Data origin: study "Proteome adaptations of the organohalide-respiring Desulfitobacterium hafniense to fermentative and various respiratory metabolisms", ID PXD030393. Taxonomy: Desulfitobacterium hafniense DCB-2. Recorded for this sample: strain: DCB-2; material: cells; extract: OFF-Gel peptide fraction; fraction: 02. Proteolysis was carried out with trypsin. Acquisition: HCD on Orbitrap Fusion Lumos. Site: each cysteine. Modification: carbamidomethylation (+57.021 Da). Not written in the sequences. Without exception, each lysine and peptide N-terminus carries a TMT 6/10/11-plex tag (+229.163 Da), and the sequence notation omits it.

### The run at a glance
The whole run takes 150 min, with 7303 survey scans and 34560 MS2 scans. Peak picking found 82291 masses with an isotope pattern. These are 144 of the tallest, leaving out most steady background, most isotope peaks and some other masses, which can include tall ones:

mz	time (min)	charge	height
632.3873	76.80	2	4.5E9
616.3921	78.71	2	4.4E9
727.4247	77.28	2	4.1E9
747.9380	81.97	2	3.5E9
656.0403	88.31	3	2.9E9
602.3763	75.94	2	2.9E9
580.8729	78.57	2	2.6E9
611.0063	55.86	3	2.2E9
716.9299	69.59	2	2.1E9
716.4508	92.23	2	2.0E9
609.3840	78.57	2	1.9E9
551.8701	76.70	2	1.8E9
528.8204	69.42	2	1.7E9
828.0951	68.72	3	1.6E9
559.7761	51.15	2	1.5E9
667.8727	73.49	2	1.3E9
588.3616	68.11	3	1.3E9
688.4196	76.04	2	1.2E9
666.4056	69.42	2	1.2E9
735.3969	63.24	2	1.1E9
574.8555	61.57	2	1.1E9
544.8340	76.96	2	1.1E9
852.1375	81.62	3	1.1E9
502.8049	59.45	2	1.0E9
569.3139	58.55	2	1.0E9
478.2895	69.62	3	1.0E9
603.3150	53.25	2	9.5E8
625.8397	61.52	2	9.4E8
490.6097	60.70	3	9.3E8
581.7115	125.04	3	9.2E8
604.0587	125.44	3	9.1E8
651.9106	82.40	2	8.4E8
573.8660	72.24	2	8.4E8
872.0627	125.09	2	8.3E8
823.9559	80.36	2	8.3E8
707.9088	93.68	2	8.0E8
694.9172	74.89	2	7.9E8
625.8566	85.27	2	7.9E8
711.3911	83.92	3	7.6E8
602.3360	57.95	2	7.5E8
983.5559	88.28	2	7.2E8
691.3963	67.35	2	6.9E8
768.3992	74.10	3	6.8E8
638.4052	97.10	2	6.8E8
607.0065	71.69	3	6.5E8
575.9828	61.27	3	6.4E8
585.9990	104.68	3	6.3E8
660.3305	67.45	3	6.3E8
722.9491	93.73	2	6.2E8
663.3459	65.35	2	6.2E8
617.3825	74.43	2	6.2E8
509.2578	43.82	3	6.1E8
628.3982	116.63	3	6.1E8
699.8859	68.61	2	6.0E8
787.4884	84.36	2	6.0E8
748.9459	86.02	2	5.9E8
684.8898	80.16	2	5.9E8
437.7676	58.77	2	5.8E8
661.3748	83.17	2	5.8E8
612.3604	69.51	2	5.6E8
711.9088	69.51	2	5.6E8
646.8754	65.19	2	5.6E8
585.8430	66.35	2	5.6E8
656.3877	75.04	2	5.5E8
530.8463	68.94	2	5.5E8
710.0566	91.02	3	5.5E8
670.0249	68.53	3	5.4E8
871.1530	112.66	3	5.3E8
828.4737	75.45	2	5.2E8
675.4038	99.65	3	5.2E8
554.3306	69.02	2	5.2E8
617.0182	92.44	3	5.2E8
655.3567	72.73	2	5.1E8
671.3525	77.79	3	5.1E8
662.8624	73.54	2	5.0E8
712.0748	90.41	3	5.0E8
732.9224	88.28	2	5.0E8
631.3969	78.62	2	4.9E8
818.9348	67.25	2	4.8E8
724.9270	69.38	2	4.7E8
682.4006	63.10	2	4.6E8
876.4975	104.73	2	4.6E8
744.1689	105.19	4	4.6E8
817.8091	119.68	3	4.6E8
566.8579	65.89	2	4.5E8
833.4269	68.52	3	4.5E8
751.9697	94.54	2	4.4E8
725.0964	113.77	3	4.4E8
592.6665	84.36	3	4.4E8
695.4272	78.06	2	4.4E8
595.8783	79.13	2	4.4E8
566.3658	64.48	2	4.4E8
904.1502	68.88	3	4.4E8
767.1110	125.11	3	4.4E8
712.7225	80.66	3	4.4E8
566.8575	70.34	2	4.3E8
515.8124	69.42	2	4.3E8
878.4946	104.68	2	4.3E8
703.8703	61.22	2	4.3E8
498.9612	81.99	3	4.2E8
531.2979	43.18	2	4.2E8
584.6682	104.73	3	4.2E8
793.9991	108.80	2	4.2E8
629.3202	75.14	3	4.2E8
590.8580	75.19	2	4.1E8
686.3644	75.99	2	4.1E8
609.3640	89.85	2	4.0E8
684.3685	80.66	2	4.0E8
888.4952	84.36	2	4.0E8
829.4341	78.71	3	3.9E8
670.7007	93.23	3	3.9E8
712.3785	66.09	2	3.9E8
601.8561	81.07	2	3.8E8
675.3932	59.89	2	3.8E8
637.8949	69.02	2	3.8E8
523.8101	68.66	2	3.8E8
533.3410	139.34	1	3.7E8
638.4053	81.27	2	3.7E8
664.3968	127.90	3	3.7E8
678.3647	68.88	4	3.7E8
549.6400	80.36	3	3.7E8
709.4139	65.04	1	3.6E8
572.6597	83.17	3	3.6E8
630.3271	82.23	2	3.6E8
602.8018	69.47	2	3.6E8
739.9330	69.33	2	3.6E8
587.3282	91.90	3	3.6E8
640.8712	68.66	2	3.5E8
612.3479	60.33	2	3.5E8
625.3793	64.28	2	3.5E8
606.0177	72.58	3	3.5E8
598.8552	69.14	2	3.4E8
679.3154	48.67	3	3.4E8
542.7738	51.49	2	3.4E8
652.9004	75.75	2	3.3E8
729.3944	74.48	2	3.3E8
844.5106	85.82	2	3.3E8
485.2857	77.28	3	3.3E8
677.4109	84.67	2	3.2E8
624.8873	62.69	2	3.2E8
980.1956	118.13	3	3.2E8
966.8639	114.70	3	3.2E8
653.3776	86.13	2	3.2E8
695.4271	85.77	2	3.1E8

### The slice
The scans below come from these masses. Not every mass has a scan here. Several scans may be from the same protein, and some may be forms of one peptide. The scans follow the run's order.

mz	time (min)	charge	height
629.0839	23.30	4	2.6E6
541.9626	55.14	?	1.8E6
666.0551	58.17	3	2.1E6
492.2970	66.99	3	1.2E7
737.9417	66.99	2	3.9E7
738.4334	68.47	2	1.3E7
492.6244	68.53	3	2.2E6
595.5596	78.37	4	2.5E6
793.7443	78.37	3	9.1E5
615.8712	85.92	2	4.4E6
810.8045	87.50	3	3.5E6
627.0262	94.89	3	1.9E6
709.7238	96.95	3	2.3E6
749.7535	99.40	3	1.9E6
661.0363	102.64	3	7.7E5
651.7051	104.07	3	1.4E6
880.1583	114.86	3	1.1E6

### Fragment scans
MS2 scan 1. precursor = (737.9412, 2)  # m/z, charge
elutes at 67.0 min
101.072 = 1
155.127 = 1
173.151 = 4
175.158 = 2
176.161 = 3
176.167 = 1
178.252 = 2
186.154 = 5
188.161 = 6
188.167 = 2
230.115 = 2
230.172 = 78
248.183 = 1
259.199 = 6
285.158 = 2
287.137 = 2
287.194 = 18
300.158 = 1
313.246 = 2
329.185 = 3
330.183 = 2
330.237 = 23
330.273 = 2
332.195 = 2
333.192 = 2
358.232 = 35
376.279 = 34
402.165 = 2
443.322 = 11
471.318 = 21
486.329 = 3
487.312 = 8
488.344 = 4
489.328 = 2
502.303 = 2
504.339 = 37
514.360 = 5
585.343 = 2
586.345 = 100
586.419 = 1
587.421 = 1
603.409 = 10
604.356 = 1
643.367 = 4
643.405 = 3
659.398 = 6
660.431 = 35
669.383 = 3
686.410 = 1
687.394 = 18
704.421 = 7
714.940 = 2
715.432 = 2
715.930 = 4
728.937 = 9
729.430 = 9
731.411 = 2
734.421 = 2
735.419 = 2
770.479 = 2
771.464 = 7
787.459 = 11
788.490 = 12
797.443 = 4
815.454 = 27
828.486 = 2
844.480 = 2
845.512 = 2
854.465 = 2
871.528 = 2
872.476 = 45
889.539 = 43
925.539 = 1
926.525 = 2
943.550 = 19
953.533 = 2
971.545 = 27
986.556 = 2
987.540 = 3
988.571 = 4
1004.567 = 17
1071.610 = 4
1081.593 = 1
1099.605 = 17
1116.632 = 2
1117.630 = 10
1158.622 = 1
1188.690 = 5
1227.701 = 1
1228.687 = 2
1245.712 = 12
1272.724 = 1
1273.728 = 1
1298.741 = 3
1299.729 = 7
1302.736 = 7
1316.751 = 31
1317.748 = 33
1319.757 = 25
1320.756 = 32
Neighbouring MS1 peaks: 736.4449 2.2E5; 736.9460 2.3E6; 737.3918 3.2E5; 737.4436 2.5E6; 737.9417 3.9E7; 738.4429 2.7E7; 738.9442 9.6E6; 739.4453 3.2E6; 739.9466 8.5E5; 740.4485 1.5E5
First choice: GALDTQGVQK (confidence 99%)
Fragment assignments:
101.072	imm Q
230.115	TQ internal
230.172	tag ion
259.199	a1
285.158	QGV internal
287.137	TQG internal
287.194	b1
300.158	ALD internal
330.237	a2
358.232	b2
376.279	y1
402.165	DTQG internal
443.322	a3
471.318	b3
486.329	y2-H2O
487.312	y2-NH3
504.339	y2
586.345	b4
603.409	y3
643.405	y4-NH3
659.398	a5
660.431	y4
669.383	b5-H2O
687.394	b5
728.937	p-H2O(2+)
729.430	p-NH3(2+)
771.464	y5-NH3
787.459	a6
788.490	y5
797.443	b6-H2O
815.454	b6
844.480	a7
854.465	b7-H2O
871.528	y6-H2O
872.476	b7
889.539	y6
943.550	a8
953.533	b8-H2O
971.545	b8
986.556	y7-H2O
987.540	y7-NH3
1004.567	y7
1071.610	a9
1081.593	b9-H2O
1099.605	b9
1188.690	y9

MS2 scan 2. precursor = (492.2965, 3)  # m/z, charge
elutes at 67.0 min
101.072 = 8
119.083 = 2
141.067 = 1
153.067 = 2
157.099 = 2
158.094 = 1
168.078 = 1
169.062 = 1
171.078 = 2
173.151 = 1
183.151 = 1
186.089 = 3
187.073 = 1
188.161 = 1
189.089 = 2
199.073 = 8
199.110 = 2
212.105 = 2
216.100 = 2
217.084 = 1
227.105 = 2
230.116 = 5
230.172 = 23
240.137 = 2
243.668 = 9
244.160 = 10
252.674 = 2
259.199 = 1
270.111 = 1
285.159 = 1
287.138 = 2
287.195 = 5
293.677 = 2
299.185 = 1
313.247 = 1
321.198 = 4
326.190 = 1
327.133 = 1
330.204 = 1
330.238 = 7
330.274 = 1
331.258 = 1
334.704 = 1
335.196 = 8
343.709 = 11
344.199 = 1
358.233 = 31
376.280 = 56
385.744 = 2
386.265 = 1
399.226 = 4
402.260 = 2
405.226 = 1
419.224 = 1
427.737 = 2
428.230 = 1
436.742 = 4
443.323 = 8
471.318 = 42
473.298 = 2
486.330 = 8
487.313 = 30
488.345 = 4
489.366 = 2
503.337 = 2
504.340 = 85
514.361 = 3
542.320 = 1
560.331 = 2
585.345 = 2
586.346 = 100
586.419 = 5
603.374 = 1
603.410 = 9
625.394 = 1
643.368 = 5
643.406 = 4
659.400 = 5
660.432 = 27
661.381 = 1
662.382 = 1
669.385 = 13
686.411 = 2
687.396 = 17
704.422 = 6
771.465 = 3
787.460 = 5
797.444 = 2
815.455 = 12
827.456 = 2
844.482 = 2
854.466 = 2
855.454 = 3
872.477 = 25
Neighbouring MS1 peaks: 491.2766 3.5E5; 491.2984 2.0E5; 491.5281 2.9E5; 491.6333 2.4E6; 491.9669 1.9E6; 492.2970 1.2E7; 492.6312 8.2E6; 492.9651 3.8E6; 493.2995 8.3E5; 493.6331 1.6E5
Same neutral mass as scan 1, at another charge and at about the same time. Recurring here: scan 1's b4, b5, b6, b7, y1, y2, y3 and y4.
First choice: GALDTQGVQK (confidence 99%)
Fragment assignments:
101.072	imm Q
157.099	GV internal
158.094	QG-CO internal
186.089	QG internal
189.089	DT-CO internal
199.073	DT-H2O internal
212.105	TQ-H2O internal
217.084	DT internal
230.116	TQ internal
230.172	tag ion
244.160	y2-NH3(2+)
252.674	y2(2+)
259.199	a1
285.159	QGV internal
287.138	TQG internal
287.195	b1
330.238	a2
358.233	b2
376.280	y1
443.323	a3
471.318	b3
486.330	y2-H2O
487.313	y2-NH3
504.340	y2
586.346	b4
603.410	y3
643.406	y4-NH3
659.400	a5
660.432	y4
669.385	b5-H2O
687.396	b5
771.465	y5-NH3
787.460	a6
797.444	b6-H2O
815.455	b6
844.482	a7
854.466	b7-H2O
855.454	b7-NH3
872.477	b7

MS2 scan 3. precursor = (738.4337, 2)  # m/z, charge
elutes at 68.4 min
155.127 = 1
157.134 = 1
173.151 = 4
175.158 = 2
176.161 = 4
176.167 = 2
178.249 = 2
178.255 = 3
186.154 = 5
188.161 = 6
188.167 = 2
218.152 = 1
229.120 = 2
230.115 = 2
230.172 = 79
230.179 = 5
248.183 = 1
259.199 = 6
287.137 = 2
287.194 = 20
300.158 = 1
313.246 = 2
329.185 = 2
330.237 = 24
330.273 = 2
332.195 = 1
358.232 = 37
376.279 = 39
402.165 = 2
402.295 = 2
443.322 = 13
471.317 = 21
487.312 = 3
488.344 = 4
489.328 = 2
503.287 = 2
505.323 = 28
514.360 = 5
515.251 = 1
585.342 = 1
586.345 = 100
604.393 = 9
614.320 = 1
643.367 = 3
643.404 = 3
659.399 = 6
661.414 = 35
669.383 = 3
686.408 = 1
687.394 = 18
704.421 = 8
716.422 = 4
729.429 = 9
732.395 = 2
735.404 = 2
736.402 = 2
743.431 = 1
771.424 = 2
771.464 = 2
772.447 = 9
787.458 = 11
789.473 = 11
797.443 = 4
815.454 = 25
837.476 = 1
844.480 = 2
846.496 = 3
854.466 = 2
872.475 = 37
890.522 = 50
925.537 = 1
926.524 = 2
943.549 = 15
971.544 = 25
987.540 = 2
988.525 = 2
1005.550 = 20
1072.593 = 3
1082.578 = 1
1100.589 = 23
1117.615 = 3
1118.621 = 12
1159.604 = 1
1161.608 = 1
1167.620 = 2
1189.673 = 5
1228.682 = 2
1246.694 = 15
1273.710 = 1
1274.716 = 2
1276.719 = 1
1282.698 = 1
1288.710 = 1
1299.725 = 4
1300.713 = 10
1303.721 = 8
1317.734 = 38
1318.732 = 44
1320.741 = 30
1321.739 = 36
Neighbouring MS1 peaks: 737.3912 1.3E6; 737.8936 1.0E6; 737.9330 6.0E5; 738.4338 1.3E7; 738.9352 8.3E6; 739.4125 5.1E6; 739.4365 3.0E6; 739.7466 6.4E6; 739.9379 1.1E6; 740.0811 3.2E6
Against scan 1, this peptide measures about 0.99 Da heavier. Shared peaks include scan 1's b2, b3, b4, b5, b6, b7, b8 and y1. Moved by the same mass: that scan's b9 to 1100.589, y2 to 505.323, y3 to 604.393, y4 to 661.414, y5 to 789.473.
First choice: GALDTQGVQ(+0.98)K (confidence 99%)
Fragment assignments:
229.120	LD internal
230.115	TQ internal
230.172	tag ion
259.199	a1
287.137	TQG internal
287.194	b1
300.158	ALD internal
330.237	a2
358.232	b2
376.279	y1
402.165	DTQG internal
443.322	a3
471.317	b3
487.312	y2-H2O
505.323	y2
586.345	b4
604.393	y3
643.404	y4-H2O
659.399	a5
661.414	y4
669.383	b5-H2O
687.394	b5
729.429	p-H2O(2+)
772.447	y5-NH3
787.458	a6
789.473	y5
797.443	b6-H2O
815.454	b6
844.480	a7
854.466	b7-H2O
872.475	b7
890.522	y6
943.549	a8
971.544	b8
987.540	y7-H2O
988.525	y7-NH3
1005.550	y7
1072.593	a9
1082.578	b9-H2O
1100.589	b9
1189.673	y9

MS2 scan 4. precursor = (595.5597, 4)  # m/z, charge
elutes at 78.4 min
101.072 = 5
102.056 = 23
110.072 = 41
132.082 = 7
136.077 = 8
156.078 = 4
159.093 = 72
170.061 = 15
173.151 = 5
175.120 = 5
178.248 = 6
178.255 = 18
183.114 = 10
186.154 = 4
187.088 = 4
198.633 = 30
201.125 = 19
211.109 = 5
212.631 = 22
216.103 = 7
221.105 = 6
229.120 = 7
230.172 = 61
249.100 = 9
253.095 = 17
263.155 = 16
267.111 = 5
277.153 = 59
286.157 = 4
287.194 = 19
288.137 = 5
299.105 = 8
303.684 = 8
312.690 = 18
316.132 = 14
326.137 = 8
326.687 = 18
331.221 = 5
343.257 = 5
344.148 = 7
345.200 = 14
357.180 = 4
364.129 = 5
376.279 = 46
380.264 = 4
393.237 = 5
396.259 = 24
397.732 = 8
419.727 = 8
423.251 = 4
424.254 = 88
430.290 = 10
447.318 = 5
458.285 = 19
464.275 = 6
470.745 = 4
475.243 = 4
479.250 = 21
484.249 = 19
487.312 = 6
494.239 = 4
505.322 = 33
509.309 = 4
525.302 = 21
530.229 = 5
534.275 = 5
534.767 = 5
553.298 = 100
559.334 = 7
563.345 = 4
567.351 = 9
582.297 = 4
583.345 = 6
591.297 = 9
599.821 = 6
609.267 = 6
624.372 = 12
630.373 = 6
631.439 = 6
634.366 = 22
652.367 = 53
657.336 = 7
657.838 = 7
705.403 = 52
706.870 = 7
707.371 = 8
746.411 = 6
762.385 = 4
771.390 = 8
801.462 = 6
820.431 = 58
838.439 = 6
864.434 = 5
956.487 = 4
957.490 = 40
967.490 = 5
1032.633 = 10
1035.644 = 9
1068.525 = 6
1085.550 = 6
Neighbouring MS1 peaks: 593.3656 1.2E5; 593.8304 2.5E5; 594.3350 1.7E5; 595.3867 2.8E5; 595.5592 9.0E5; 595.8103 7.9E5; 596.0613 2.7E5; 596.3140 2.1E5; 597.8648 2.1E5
First choice: GHEVWEVDLQHDAEEK (confidence 99%)
Fragment assignments:
101.072	imm Q
102.056	imm E
110.072	imm H
159.093	imm W
201.125	EV-CO internal
211.109	EV-H2O internal
212.631	b2(2+)
229.120	EV internal
230.172	tag ion
249.100	HE-H2O internal
253.095	HD internal
267.111	HE internal
277.153	b3(2+)
286.157	VW internal
287.194	b1
288.137	WE-CO internal
316.132	WE internal
326.137	EVD-H2O internal
326.687	b4(2+)
344.148	EVD internal
357.180	DLQ internal
376.279	y1
396.259	a2
419.727	b5(2+)
424.254	b2
475.243	b6-H2O(2+)
479.250	y6(2+)
484.249	b6(2+)
487.312	y2-H2O
494.239	DLQH internal
505.322	y2
525.302	a3
530.229	WEVD internal
534.275	y7-H2O(2+)
534.767	y7-NH3(2+)
553.298	b3
582.297	b8-H2O(2+)
591.297	b8(2+)
599.821	y8(2+)
624.372	a4
634.366	y3
652.367	b4
657.336	y9(2+)
657.838	y9(2+)+i
705.403	y4
706.870	y10(2+)
707.371	y10(2+)+i
762.385	y11-H2O(2+)
771.390	y11(2+)
820.431	y5
864.434	y12(2+)
957.490	y6
967.490	b6
1068.525	y7-NH3
1085.550	y7

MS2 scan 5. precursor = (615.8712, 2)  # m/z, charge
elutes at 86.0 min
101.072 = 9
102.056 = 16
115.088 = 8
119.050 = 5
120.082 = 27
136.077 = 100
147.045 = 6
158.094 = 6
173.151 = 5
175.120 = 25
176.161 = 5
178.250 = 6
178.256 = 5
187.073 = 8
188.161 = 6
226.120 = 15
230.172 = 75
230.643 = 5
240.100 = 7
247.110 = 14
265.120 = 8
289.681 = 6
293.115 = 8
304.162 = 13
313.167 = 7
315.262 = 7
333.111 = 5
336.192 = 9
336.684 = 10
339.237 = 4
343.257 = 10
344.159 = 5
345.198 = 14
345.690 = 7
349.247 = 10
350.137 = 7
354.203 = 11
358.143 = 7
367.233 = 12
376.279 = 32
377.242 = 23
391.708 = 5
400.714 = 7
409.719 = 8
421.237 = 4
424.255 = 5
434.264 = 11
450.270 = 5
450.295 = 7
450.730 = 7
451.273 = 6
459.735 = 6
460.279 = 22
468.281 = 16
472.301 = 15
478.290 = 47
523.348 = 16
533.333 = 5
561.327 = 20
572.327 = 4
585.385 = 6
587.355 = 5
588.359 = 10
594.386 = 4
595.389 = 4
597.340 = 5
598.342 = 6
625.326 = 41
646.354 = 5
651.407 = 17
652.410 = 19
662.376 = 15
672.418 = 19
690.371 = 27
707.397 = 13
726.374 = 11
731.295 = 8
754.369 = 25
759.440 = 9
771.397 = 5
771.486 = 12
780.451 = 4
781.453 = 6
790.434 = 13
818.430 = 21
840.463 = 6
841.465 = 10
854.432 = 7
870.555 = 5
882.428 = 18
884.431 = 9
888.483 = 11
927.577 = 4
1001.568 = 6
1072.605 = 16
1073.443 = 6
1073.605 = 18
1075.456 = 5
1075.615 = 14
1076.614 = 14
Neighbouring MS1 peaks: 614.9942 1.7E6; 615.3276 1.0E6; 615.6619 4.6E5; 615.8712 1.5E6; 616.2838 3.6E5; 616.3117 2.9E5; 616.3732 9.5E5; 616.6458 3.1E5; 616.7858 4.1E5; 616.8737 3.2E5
First choice: LEISVVGER (confidence 90%)
Fragment assignments:
102.056	imm E
158.094	y1-NH3
175.120	y1
230.172	tag ion
304.162	y2
315.262	a1
343.257	b1
344.159	y3-NH3
472.301	b2
585.385	b3
646.354	y6
672.418	b4
759.440	y7
771.486	b5
870.555	b6
888.483	y8
927.577	b7

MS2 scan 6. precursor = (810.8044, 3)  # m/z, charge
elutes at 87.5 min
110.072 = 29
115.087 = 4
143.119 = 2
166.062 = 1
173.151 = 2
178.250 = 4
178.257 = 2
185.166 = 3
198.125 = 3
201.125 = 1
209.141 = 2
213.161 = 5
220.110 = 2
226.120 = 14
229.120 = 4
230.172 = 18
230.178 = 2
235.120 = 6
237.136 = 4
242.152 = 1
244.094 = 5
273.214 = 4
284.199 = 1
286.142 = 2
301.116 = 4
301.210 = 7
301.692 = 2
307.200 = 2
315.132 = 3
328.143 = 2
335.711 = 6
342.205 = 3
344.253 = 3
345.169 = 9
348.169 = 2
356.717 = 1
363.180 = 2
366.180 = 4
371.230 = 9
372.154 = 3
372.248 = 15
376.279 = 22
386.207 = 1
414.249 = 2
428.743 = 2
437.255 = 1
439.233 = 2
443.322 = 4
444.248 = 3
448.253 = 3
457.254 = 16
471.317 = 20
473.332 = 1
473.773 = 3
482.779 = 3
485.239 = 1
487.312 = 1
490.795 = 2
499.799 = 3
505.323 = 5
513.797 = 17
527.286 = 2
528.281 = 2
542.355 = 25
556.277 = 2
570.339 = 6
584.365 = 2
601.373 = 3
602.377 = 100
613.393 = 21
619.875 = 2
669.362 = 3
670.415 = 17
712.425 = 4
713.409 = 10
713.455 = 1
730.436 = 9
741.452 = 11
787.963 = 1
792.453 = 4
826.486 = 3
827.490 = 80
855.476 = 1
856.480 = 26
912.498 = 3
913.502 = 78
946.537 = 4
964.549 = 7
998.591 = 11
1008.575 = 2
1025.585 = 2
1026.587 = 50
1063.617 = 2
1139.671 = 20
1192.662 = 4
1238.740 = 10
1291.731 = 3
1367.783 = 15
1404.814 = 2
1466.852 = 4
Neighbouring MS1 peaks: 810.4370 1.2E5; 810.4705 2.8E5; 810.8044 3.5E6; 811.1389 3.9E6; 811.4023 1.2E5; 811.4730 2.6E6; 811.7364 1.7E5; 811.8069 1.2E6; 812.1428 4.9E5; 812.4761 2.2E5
First choice: AAVAAGADGIIVEVHPQPEK (confidence 99%)
Fragment assignments:
110.072	imm H
185.166	IV-CO internal
198.125	PQ-CO internal
201.125	VE-CO internal
209.141	VH-CO internal
213.161	IV internal
226.120	PQ internal
229.120	VE internal
230.172	tag ion
235.120	HP internal
237.136	VH internal
242.152	AVA internal
244.094	GAD internal
273.214	a1
284.199	GII internal
286.142	DGI internal
301.116	GADG internal
301.210	b1
301.692	y3(2+)
315.132	AGAD internal
342.205	IVE internal
344.253	a2
348.169	EVH-H2O internal
356.717	y4-H2O(2+)
363.180	HPQ internal
366.180	EVH internal
372.248	b2
376.279	y1
414.249	y5(2+)
443.322	a3
471.317	b3
473.773	y6-H2O(2+)
482.779	y6(2+)
487.312	y2-H2O
505.323	y2
542.355	b4
584.365	y3-H2O
602.377	y3
613.393	b5
670.415	b6
712.425	y4-H2O
713.409	y4-NH3
713.455	a7
730.436	y4
741.452	b7
787.963	y12(2+)
827.490	y5
856.480	b8
913.502	b9
946.537	y6-H2O
964.549	y6
998.591	a10
1008.575	b10-H2O
1026.587	b10
1063.617	y7
1139.671	b11
1192.662	y8
1238.740	b12
1291.731	y9
1367.783	b13
1404.814	y10
1466.852	b14

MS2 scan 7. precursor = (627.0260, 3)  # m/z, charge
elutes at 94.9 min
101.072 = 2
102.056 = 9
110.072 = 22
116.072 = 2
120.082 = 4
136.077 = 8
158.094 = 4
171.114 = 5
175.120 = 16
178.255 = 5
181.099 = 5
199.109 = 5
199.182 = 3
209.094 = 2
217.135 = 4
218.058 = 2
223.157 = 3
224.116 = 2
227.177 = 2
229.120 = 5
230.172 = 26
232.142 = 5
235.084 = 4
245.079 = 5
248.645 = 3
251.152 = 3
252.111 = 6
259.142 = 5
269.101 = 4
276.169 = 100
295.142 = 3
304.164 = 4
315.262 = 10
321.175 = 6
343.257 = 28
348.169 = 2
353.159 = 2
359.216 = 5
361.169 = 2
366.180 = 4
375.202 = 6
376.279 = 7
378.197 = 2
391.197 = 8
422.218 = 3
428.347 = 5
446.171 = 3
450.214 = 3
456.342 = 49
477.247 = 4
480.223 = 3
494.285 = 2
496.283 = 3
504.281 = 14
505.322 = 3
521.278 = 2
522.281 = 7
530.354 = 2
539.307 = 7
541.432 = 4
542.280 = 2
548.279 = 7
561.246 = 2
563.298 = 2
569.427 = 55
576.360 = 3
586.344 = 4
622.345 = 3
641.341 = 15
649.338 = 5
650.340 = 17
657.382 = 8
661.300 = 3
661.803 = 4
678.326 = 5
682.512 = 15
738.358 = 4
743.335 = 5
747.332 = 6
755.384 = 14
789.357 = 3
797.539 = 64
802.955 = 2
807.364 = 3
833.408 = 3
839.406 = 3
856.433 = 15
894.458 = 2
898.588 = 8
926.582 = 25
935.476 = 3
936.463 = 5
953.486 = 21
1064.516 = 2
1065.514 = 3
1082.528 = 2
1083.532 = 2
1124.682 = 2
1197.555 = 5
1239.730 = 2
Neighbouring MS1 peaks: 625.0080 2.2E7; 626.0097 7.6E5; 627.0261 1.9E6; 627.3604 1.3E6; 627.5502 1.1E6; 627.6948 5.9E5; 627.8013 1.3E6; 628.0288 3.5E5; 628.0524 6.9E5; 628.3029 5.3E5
First choice: LLLLDEPTNHLDTR (confidence 99%)
Fragment assignments:
102.056	imm E
110.072	imm H
158.094	y1-NH3
171.114	PT-CO internal
175.120	y1
181.099	PT-H2O internal
199.109	PT internal
199.182	LL-CO internal
223.157	HL-CO internal
224.116	NH-CO internal
227.177	LL internal
229.120	LD internal
230.172	tag ion
245.079	DE internal
251.152	HL internal
252.111	NH internal
259.142	y2-NH3
276.169	y2
315.262	a1
321.175	y5(2+)
343.257	b1
353.159	TNH internal
366.180	HLD internal
378.197	y6(2+)
391.197	y3
428.347	a2
450.214	PTNH internal
456.342	b2
477.247	y8(2+)
480.223	NHLD internal
504.281	y4
541.432	a3
563.298	PTNHL internal
569.427	b3
641.341	y5
678.326	PTNHLD internal
682.512	b4
738.358	y6-NH3
755.384	y6
797.539	b5
839.406	y7-NH3
856.433	y7
898.588	a6
926.582	b6
935.476	y8-H2O
936.463	y8-NH3
953.486	y8
1064.516	y9-H2O
1065.514	y9-H2O+i
1082.528	y9
1083.532	y9+i
1124.682	b8
1197.555	y10

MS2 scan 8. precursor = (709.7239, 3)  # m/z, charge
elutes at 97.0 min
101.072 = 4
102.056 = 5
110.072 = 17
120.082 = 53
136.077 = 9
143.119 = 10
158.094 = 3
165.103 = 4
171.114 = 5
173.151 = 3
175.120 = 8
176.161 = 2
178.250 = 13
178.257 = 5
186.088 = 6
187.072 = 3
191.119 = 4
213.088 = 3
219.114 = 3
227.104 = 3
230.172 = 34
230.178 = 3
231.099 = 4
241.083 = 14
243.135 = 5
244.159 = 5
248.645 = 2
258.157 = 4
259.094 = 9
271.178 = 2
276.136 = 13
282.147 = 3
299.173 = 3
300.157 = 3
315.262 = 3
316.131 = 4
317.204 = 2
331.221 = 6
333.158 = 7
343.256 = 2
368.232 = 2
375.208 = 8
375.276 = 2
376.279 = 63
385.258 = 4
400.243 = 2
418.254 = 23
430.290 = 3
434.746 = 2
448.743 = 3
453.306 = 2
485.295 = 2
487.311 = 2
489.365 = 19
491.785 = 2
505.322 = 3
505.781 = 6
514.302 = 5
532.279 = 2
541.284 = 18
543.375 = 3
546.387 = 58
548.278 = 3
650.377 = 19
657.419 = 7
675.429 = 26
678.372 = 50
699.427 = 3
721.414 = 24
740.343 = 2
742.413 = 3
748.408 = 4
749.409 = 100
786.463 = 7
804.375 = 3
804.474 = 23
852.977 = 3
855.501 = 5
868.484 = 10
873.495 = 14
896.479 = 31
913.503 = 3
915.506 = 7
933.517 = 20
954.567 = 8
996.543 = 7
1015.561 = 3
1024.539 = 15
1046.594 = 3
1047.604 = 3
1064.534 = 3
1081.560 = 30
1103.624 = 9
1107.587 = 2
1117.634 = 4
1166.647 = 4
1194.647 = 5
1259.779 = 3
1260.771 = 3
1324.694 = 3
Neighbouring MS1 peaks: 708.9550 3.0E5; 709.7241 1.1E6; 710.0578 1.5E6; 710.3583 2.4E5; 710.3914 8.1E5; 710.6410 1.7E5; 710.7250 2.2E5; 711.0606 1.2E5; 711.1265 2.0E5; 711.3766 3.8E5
First choice: TSPYAFQGLEEEGLK (confidence 99%)
Fragment assignments:
101.072	imm Q
102.056	imm E
120.082	imm F
136.077	imm Y
143.119	GL-CO internal
158.094	QG-CO internal
171.114	GL internal
186.088	QG internal
187.072	EG internal
191.119	AF-CO internal
219.114	AF internal
230.172	tag ion
231.099	EE-CO internal
241.083	EE-H2O internal
243.135	LE internal
259.094	EE internal
276.136	FQ internal
282.147	GLE-H2O internal
299.173	QGL internal
300.157	GLE internal
331.221	b1
333.158	FQG internal
376.279	y1
400.243	b2-H2O
418.254	b2
487.311	a3
489.365	y2
546.387	y3
650.377	a4
657.419	y4-H2O
675.429	y4
678.372	b4
721.414	a5
749.409	b5
786.463	y5-H2O
804.474	y5
868.484	a6
896.479	b6
915.506	y6-H2O
933.517	y6
996.543	a7
1024.539	b7
1046.594	y7
1047.604	y7+i
1064.534	b8-NH3
1081.560	b8
1103.624	y8
1166.647	a9
1194.647	b9

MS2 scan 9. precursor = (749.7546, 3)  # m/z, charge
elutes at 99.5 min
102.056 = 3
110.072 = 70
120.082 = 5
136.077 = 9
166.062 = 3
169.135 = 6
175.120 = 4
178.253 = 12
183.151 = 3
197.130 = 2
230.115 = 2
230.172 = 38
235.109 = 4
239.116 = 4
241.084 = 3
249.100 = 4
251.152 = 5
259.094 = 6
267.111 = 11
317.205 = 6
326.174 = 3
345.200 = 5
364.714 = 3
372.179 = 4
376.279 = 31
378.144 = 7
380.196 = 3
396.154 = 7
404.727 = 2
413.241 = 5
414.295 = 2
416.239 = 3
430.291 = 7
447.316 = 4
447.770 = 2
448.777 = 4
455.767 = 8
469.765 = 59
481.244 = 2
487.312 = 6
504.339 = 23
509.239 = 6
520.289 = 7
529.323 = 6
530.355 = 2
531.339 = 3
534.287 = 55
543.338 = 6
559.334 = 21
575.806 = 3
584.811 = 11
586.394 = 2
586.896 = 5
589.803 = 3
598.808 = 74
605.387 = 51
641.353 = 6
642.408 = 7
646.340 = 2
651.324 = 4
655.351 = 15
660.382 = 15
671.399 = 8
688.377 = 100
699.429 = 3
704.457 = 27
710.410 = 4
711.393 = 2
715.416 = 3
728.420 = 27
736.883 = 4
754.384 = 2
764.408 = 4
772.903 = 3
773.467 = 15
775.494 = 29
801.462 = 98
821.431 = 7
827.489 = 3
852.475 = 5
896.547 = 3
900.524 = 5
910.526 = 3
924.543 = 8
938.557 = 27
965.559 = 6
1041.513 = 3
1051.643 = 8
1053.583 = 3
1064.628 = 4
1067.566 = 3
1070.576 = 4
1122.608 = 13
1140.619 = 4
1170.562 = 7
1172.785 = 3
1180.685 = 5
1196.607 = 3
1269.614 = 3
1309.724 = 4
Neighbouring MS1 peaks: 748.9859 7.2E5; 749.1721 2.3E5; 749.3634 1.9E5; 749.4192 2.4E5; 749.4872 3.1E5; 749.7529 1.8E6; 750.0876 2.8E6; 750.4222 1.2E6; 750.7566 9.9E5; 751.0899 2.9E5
First choice: SIEEIHEEIYAVTQK (confidence 99%)
Fragment assignments:
102.056	imm E
110.072	imm H
136.077	imm Y
230.115	TQ internal
230.172	tag ion
235.109	YA internal
239.116	HE-CO internal
241.084	EE-H2O internal
249.100	HE-H2O internal
251.152	IH internal
259.094	EE internal
267.111	HE internal
317.205	b1
372.179	IEE internal
376.279	y1
378.144	HEE-H2O internal
380.196	EIH internal
396.154	HEE internal
430.291	b2
469.765	b6(2+)
487.312	y2-NH3
504.339	y2
509.239	EEIH internal
531.339	a3
534.287	b7(2+)
559.334	b3
589.803	b8-H2O(2+)
598.808	b8(2+)
605.387	y3
646.340	b9-H2O(2+)
655.351	b9(2+)
660.382	a4
688.377	b4
704.457	y4
736.883	b10(2+)
773.467	a5
775.494	y5
801.462	b5
938.557	y6
1051.643	y7
1067.566	b7
1180.685	y8
1196.607	b8
1309.724	y9

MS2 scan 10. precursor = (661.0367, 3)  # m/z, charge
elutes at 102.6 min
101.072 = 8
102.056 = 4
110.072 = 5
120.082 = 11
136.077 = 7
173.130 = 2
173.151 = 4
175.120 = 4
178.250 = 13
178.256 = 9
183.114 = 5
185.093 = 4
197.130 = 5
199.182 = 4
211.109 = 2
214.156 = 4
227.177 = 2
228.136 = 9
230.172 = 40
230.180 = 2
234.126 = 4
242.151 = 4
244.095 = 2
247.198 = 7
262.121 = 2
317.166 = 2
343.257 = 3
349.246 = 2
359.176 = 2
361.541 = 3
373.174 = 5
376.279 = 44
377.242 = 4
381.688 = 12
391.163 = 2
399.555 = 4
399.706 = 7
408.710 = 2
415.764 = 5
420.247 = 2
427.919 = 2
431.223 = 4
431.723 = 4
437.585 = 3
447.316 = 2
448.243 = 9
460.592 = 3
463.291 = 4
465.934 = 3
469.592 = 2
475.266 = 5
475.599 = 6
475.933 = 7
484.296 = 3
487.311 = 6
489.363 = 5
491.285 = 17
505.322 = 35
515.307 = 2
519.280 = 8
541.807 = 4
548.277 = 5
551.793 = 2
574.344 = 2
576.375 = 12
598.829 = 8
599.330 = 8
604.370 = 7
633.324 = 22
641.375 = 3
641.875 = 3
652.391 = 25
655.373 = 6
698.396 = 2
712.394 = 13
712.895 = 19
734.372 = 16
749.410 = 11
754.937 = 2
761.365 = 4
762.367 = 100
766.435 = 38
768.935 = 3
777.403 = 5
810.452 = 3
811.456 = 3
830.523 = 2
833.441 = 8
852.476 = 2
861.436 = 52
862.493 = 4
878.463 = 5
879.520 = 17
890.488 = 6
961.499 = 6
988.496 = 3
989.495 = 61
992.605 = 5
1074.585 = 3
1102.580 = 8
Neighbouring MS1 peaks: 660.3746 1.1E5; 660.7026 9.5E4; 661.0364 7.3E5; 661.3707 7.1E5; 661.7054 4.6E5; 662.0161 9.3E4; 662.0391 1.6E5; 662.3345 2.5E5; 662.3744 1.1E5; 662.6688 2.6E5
First choice: W(+31.99)ANEVQIINFEK (confidence 90%)
Fragment assignments:
101.072	imm Q
102.056	imm E
120.082	imm F
199.182	II-CO internal
214.156	QI-CO internal
227.177	II internal
228.136	VQ internal
230.172	tag ion
234.126	NF-CO internal
242.151	QI internal
244.095	NE internal
262.121	NF internal
376.279	y1
391.163	NFE internal
420.247	a1
448.243	b1
487.311	y2-H2O
491.285	a2
505.322	y2
519.280	b2
633.324	b3
652.391	y3
734.372	a4
749.410	y4-NH3
762.367	b4
766.435	y4
833.441	a5
861.436	b5
862.493	y5-NH3
879.520	y5
961.499	a6
989.495	b6
992.605	y6
1074.585	a7
1102.580	b7

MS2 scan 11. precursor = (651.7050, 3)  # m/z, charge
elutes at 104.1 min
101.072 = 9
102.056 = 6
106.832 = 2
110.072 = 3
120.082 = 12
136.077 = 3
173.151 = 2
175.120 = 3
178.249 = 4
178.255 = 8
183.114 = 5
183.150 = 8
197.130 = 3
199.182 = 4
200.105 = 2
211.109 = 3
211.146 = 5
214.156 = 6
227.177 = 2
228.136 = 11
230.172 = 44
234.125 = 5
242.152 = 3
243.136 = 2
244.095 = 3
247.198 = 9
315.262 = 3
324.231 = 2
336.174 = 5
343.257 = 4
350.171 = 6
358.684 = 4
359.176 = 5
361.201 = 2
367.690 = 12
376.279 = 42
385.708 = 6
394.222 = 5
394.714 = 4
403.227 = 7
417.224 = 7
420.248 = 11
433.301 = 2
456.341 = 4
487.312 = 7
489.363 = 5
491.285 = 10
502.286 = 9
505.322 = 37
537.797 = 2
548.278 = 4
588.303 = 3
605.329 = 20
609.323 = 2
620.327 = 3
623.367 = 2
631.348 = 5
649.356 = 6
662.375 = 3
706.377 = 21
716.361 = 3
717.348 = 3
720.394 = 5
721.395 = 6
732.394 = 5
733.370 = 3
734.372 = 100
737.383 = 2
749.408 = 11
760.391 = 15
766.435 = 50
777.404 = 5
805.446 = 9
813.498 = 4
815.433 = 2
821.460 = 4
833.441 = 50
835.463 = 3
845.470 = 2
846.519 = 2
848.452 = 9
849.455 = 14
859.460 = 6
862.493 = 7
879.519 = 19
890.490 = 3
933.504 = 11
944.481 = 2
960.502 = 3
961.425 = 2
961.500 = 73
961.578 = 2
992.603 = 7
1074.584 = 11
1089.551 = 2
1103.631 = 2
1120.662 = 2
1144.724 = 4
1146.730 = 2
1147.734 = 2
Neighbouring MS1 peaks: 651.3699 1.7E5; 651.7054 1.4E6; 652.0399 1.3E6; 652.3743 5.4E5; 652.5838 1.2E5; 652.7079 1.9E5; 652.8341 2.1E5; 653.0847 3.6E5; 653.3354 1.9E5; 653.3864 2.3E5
Relative to scan 10, this peptide measures about 28.00 Da lighter. The peaks in common include scan 10's y1, y2, y4, y5 and y6. Moved by the same mass: that scan's b1 to 420.248, b2 to 491.285, b3 to 605.329, b4 to 734.372, b5 to 833.441.
First choice: W(+3.99)ANEVQIINFEK (confidence 90%)
Fragment assignments:
101.072	imm Q
102.056	imm E
120.082	imm F
199.182	II-CO internal
214.156	QI-CO internal
227.177	II internal
228.136	VQ internal
230.172	tag ion
242.152	QI internal
244.095	NE internal
376.279	y1
420.248	b1
487.312	y2-H2O
491.285	b2
505.322	y2
588.303	b3-NH3
605.329	b3
706.377	a4
716.361	b4-H2O
717.348	b4-NH3
734.372	b4
749.408	y4-NH3
766.435	y4
805.446	a5
815.433	b5-H2O
833.441	b5
862.493	y5-NH3
879.519	y5
933.504	a6
944.481	b6-NH3
961.500	b6
992.603	y6
1074.584	b7
1103.631	y7-NH3
1120.662	y7

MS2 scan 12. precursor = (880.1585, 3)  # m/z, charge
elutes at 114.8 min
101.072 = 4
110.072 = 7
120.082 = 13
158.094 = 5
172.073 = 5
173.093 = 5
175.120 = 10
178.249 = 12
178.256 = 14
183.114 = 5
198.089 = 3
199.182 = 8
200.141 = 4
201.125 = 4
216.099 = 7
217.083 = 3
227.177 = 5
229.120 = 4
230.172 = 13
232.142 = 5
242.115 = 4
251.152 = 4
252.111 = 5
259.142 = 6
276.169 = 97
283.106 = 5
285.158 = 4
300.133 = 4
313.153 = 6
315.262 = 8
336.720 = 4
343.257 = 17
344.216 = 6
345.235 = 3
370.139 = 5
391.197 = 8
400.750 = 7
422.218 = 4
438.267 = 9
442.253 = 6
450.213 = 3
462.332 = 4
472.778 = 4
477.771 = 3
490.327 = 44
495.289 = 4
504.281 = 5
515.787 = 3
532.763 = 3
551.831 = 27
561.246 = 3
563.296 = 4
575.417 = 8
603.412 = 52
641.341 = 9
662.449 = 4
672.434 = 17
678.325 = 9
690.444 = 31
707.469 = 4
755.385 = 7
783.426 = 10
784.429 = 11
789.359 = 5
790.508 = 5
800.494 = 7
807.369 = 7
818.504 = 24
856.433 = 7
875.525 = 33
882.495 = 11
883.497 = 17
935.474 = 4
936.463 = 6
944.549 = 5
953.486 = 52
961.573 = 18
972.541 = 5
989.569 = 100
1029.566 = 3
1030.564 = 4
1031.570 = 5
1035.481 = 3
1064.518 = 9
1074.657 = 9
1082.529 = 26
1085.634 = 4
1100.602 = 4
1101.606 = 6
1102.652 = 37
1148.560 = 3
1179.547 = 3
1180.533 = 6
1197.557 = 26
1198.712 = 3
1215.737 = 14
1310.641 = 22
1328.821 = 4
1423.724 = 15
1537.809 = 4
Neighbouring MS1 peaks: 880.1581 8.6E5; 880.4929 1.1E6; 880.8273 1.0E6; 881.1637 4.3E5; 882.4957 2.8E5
Relative to scan 7, the neutral mass is about 759.40 Da heavier. Recurring here: that scan's y3, y4, y5, y6, y7, y8, y9 and y10. Shifted by that mass: that scan's b2 to 1215.737 (b9 here), b3 to 1328.821 (b10 here).
First choice: LFLSQGNLLLLDEPTNHLDTR (confidence 99%)
Fragment assignments:
101.072	imm Q
110.072	imm H
120.082	imm F
158.094	y1-NH3
172.073	GN internal
175.120	y1
183.114	LS-H2O internal
198.089	SQ-H2O internal
199.182	LL-CO internal
201.125	LS internal
216.099	SQ internal
217.083	DT internal
227.177	LL internal
229.120	LD internal
230.172	tag ion
251.152	HL internal
252.111	NH internal
259.142	y2-NH3
276.169	y2
285.158	GNL internal
300.133	QGN internal
313.153	PTN internal
315.262	a1
343.257	b1
391.197	y3
450.213	PTNH internal
462.332	a2
490.327	b2
504.281	y4
532.763	y9-H2O(2+)
563.296	PTNHL internal
575.417	a3
603.412	b3
641.341	y5
662.449	a4
672.434	b4-H2O
678.325	PTNHLD internal
690.444	b4
755.385	y6
790.508	a5
800.494	b5-H2O
818.504	b5
856.433	y7
875.525	b6
935.474	y8-H2O
936.463	y8-NH3
953.486	y8
961.573	a7
972.541	b7-NH3
989.569	b7
1064.518	y9-H2O
1074.657	a8
1082.529	y9
1085.634	b8-NH3
1102.652	b8
1179.547	y10-H2O
1180.533	y10-NH3
1197.557	y10
1198.712	b9-NH3
1215.737	b9
1310.641	y11
1328.821	b10
1423.724	y12

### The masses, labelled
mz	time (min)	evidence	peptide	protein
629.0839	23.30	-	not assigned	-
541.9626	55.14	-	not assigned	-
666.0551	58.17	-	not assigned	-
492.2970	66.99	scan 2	GALDTQGVQK	rpsL
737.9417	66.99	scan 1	GALDTQGVQK	rpsL
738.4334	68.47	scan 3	GALDTQGVQ(+0.98)K	rpsL
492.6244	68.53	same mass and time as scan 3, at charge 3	GALDTQGVQ(+0.98)K	rpsL
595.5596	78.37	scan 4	GHEVWEVDLQHDAEEK	NAD-dependent epimerase/dehydratase (B8FY69)
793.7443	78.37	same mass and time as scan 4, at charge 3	GHEVWEVDLQHDAEEK	NAD-dependent epimerase/dehydratase (B8FY69)
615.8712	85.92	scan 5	LEISVVGER	OsmC family protein (B8FX85)
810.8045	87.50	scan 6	AAVAAGADGIIVEVHPQPEK	Phospho-2-dehydro-3-deoxyheptonate aldolase (B8FPI0)
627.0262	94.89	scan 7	LLLLDEPTNHLDTR	ABC transporter related (B8FU84)
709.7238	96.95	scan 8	TSPYAFQGLEEEGLK	Phospho-2-dehydro-3-deoxyheptonate aldolase (B8FPI0)
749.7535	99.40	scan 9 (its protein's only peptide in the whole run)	SIEEIHEEIYAVTQK	tmk (rests on one peptide)
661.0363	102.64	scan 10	W(+31.99)ANEVQIINFEK	NAD-dependent epimerase/dehydratase (B8FY69)
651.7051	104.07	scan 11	W(+3.99)ANEVQIINFEK	NAD-dependent epimerase/dehydratase (B8FY69)
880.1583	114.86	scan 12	LFLSQGNLLLLDEPTNHLDTR	ABC transporter related (B8FU84)

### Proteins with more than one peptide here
- Scans 4, 10 and 11: 2 peptides of NAD-dependent epimerase/dehydratase (Dhaf_0893, B8FY69). These scans cover residues 25-40 and 142-153 of its 306 residues.
- Scans 6 and 8: 2 peptides of Phospho-2-dehydro-3-deoxyheptonate aldolase (Dhaf_3394, B8FPI0). These scans cover residues 134-148 and 286-305 of its 342 residues.
- Scans 7 and 12: 2 peptides of ABC transporter related (Dhaf_2470, B8FU84). These scans cover residues 447-467 of its 620 residues.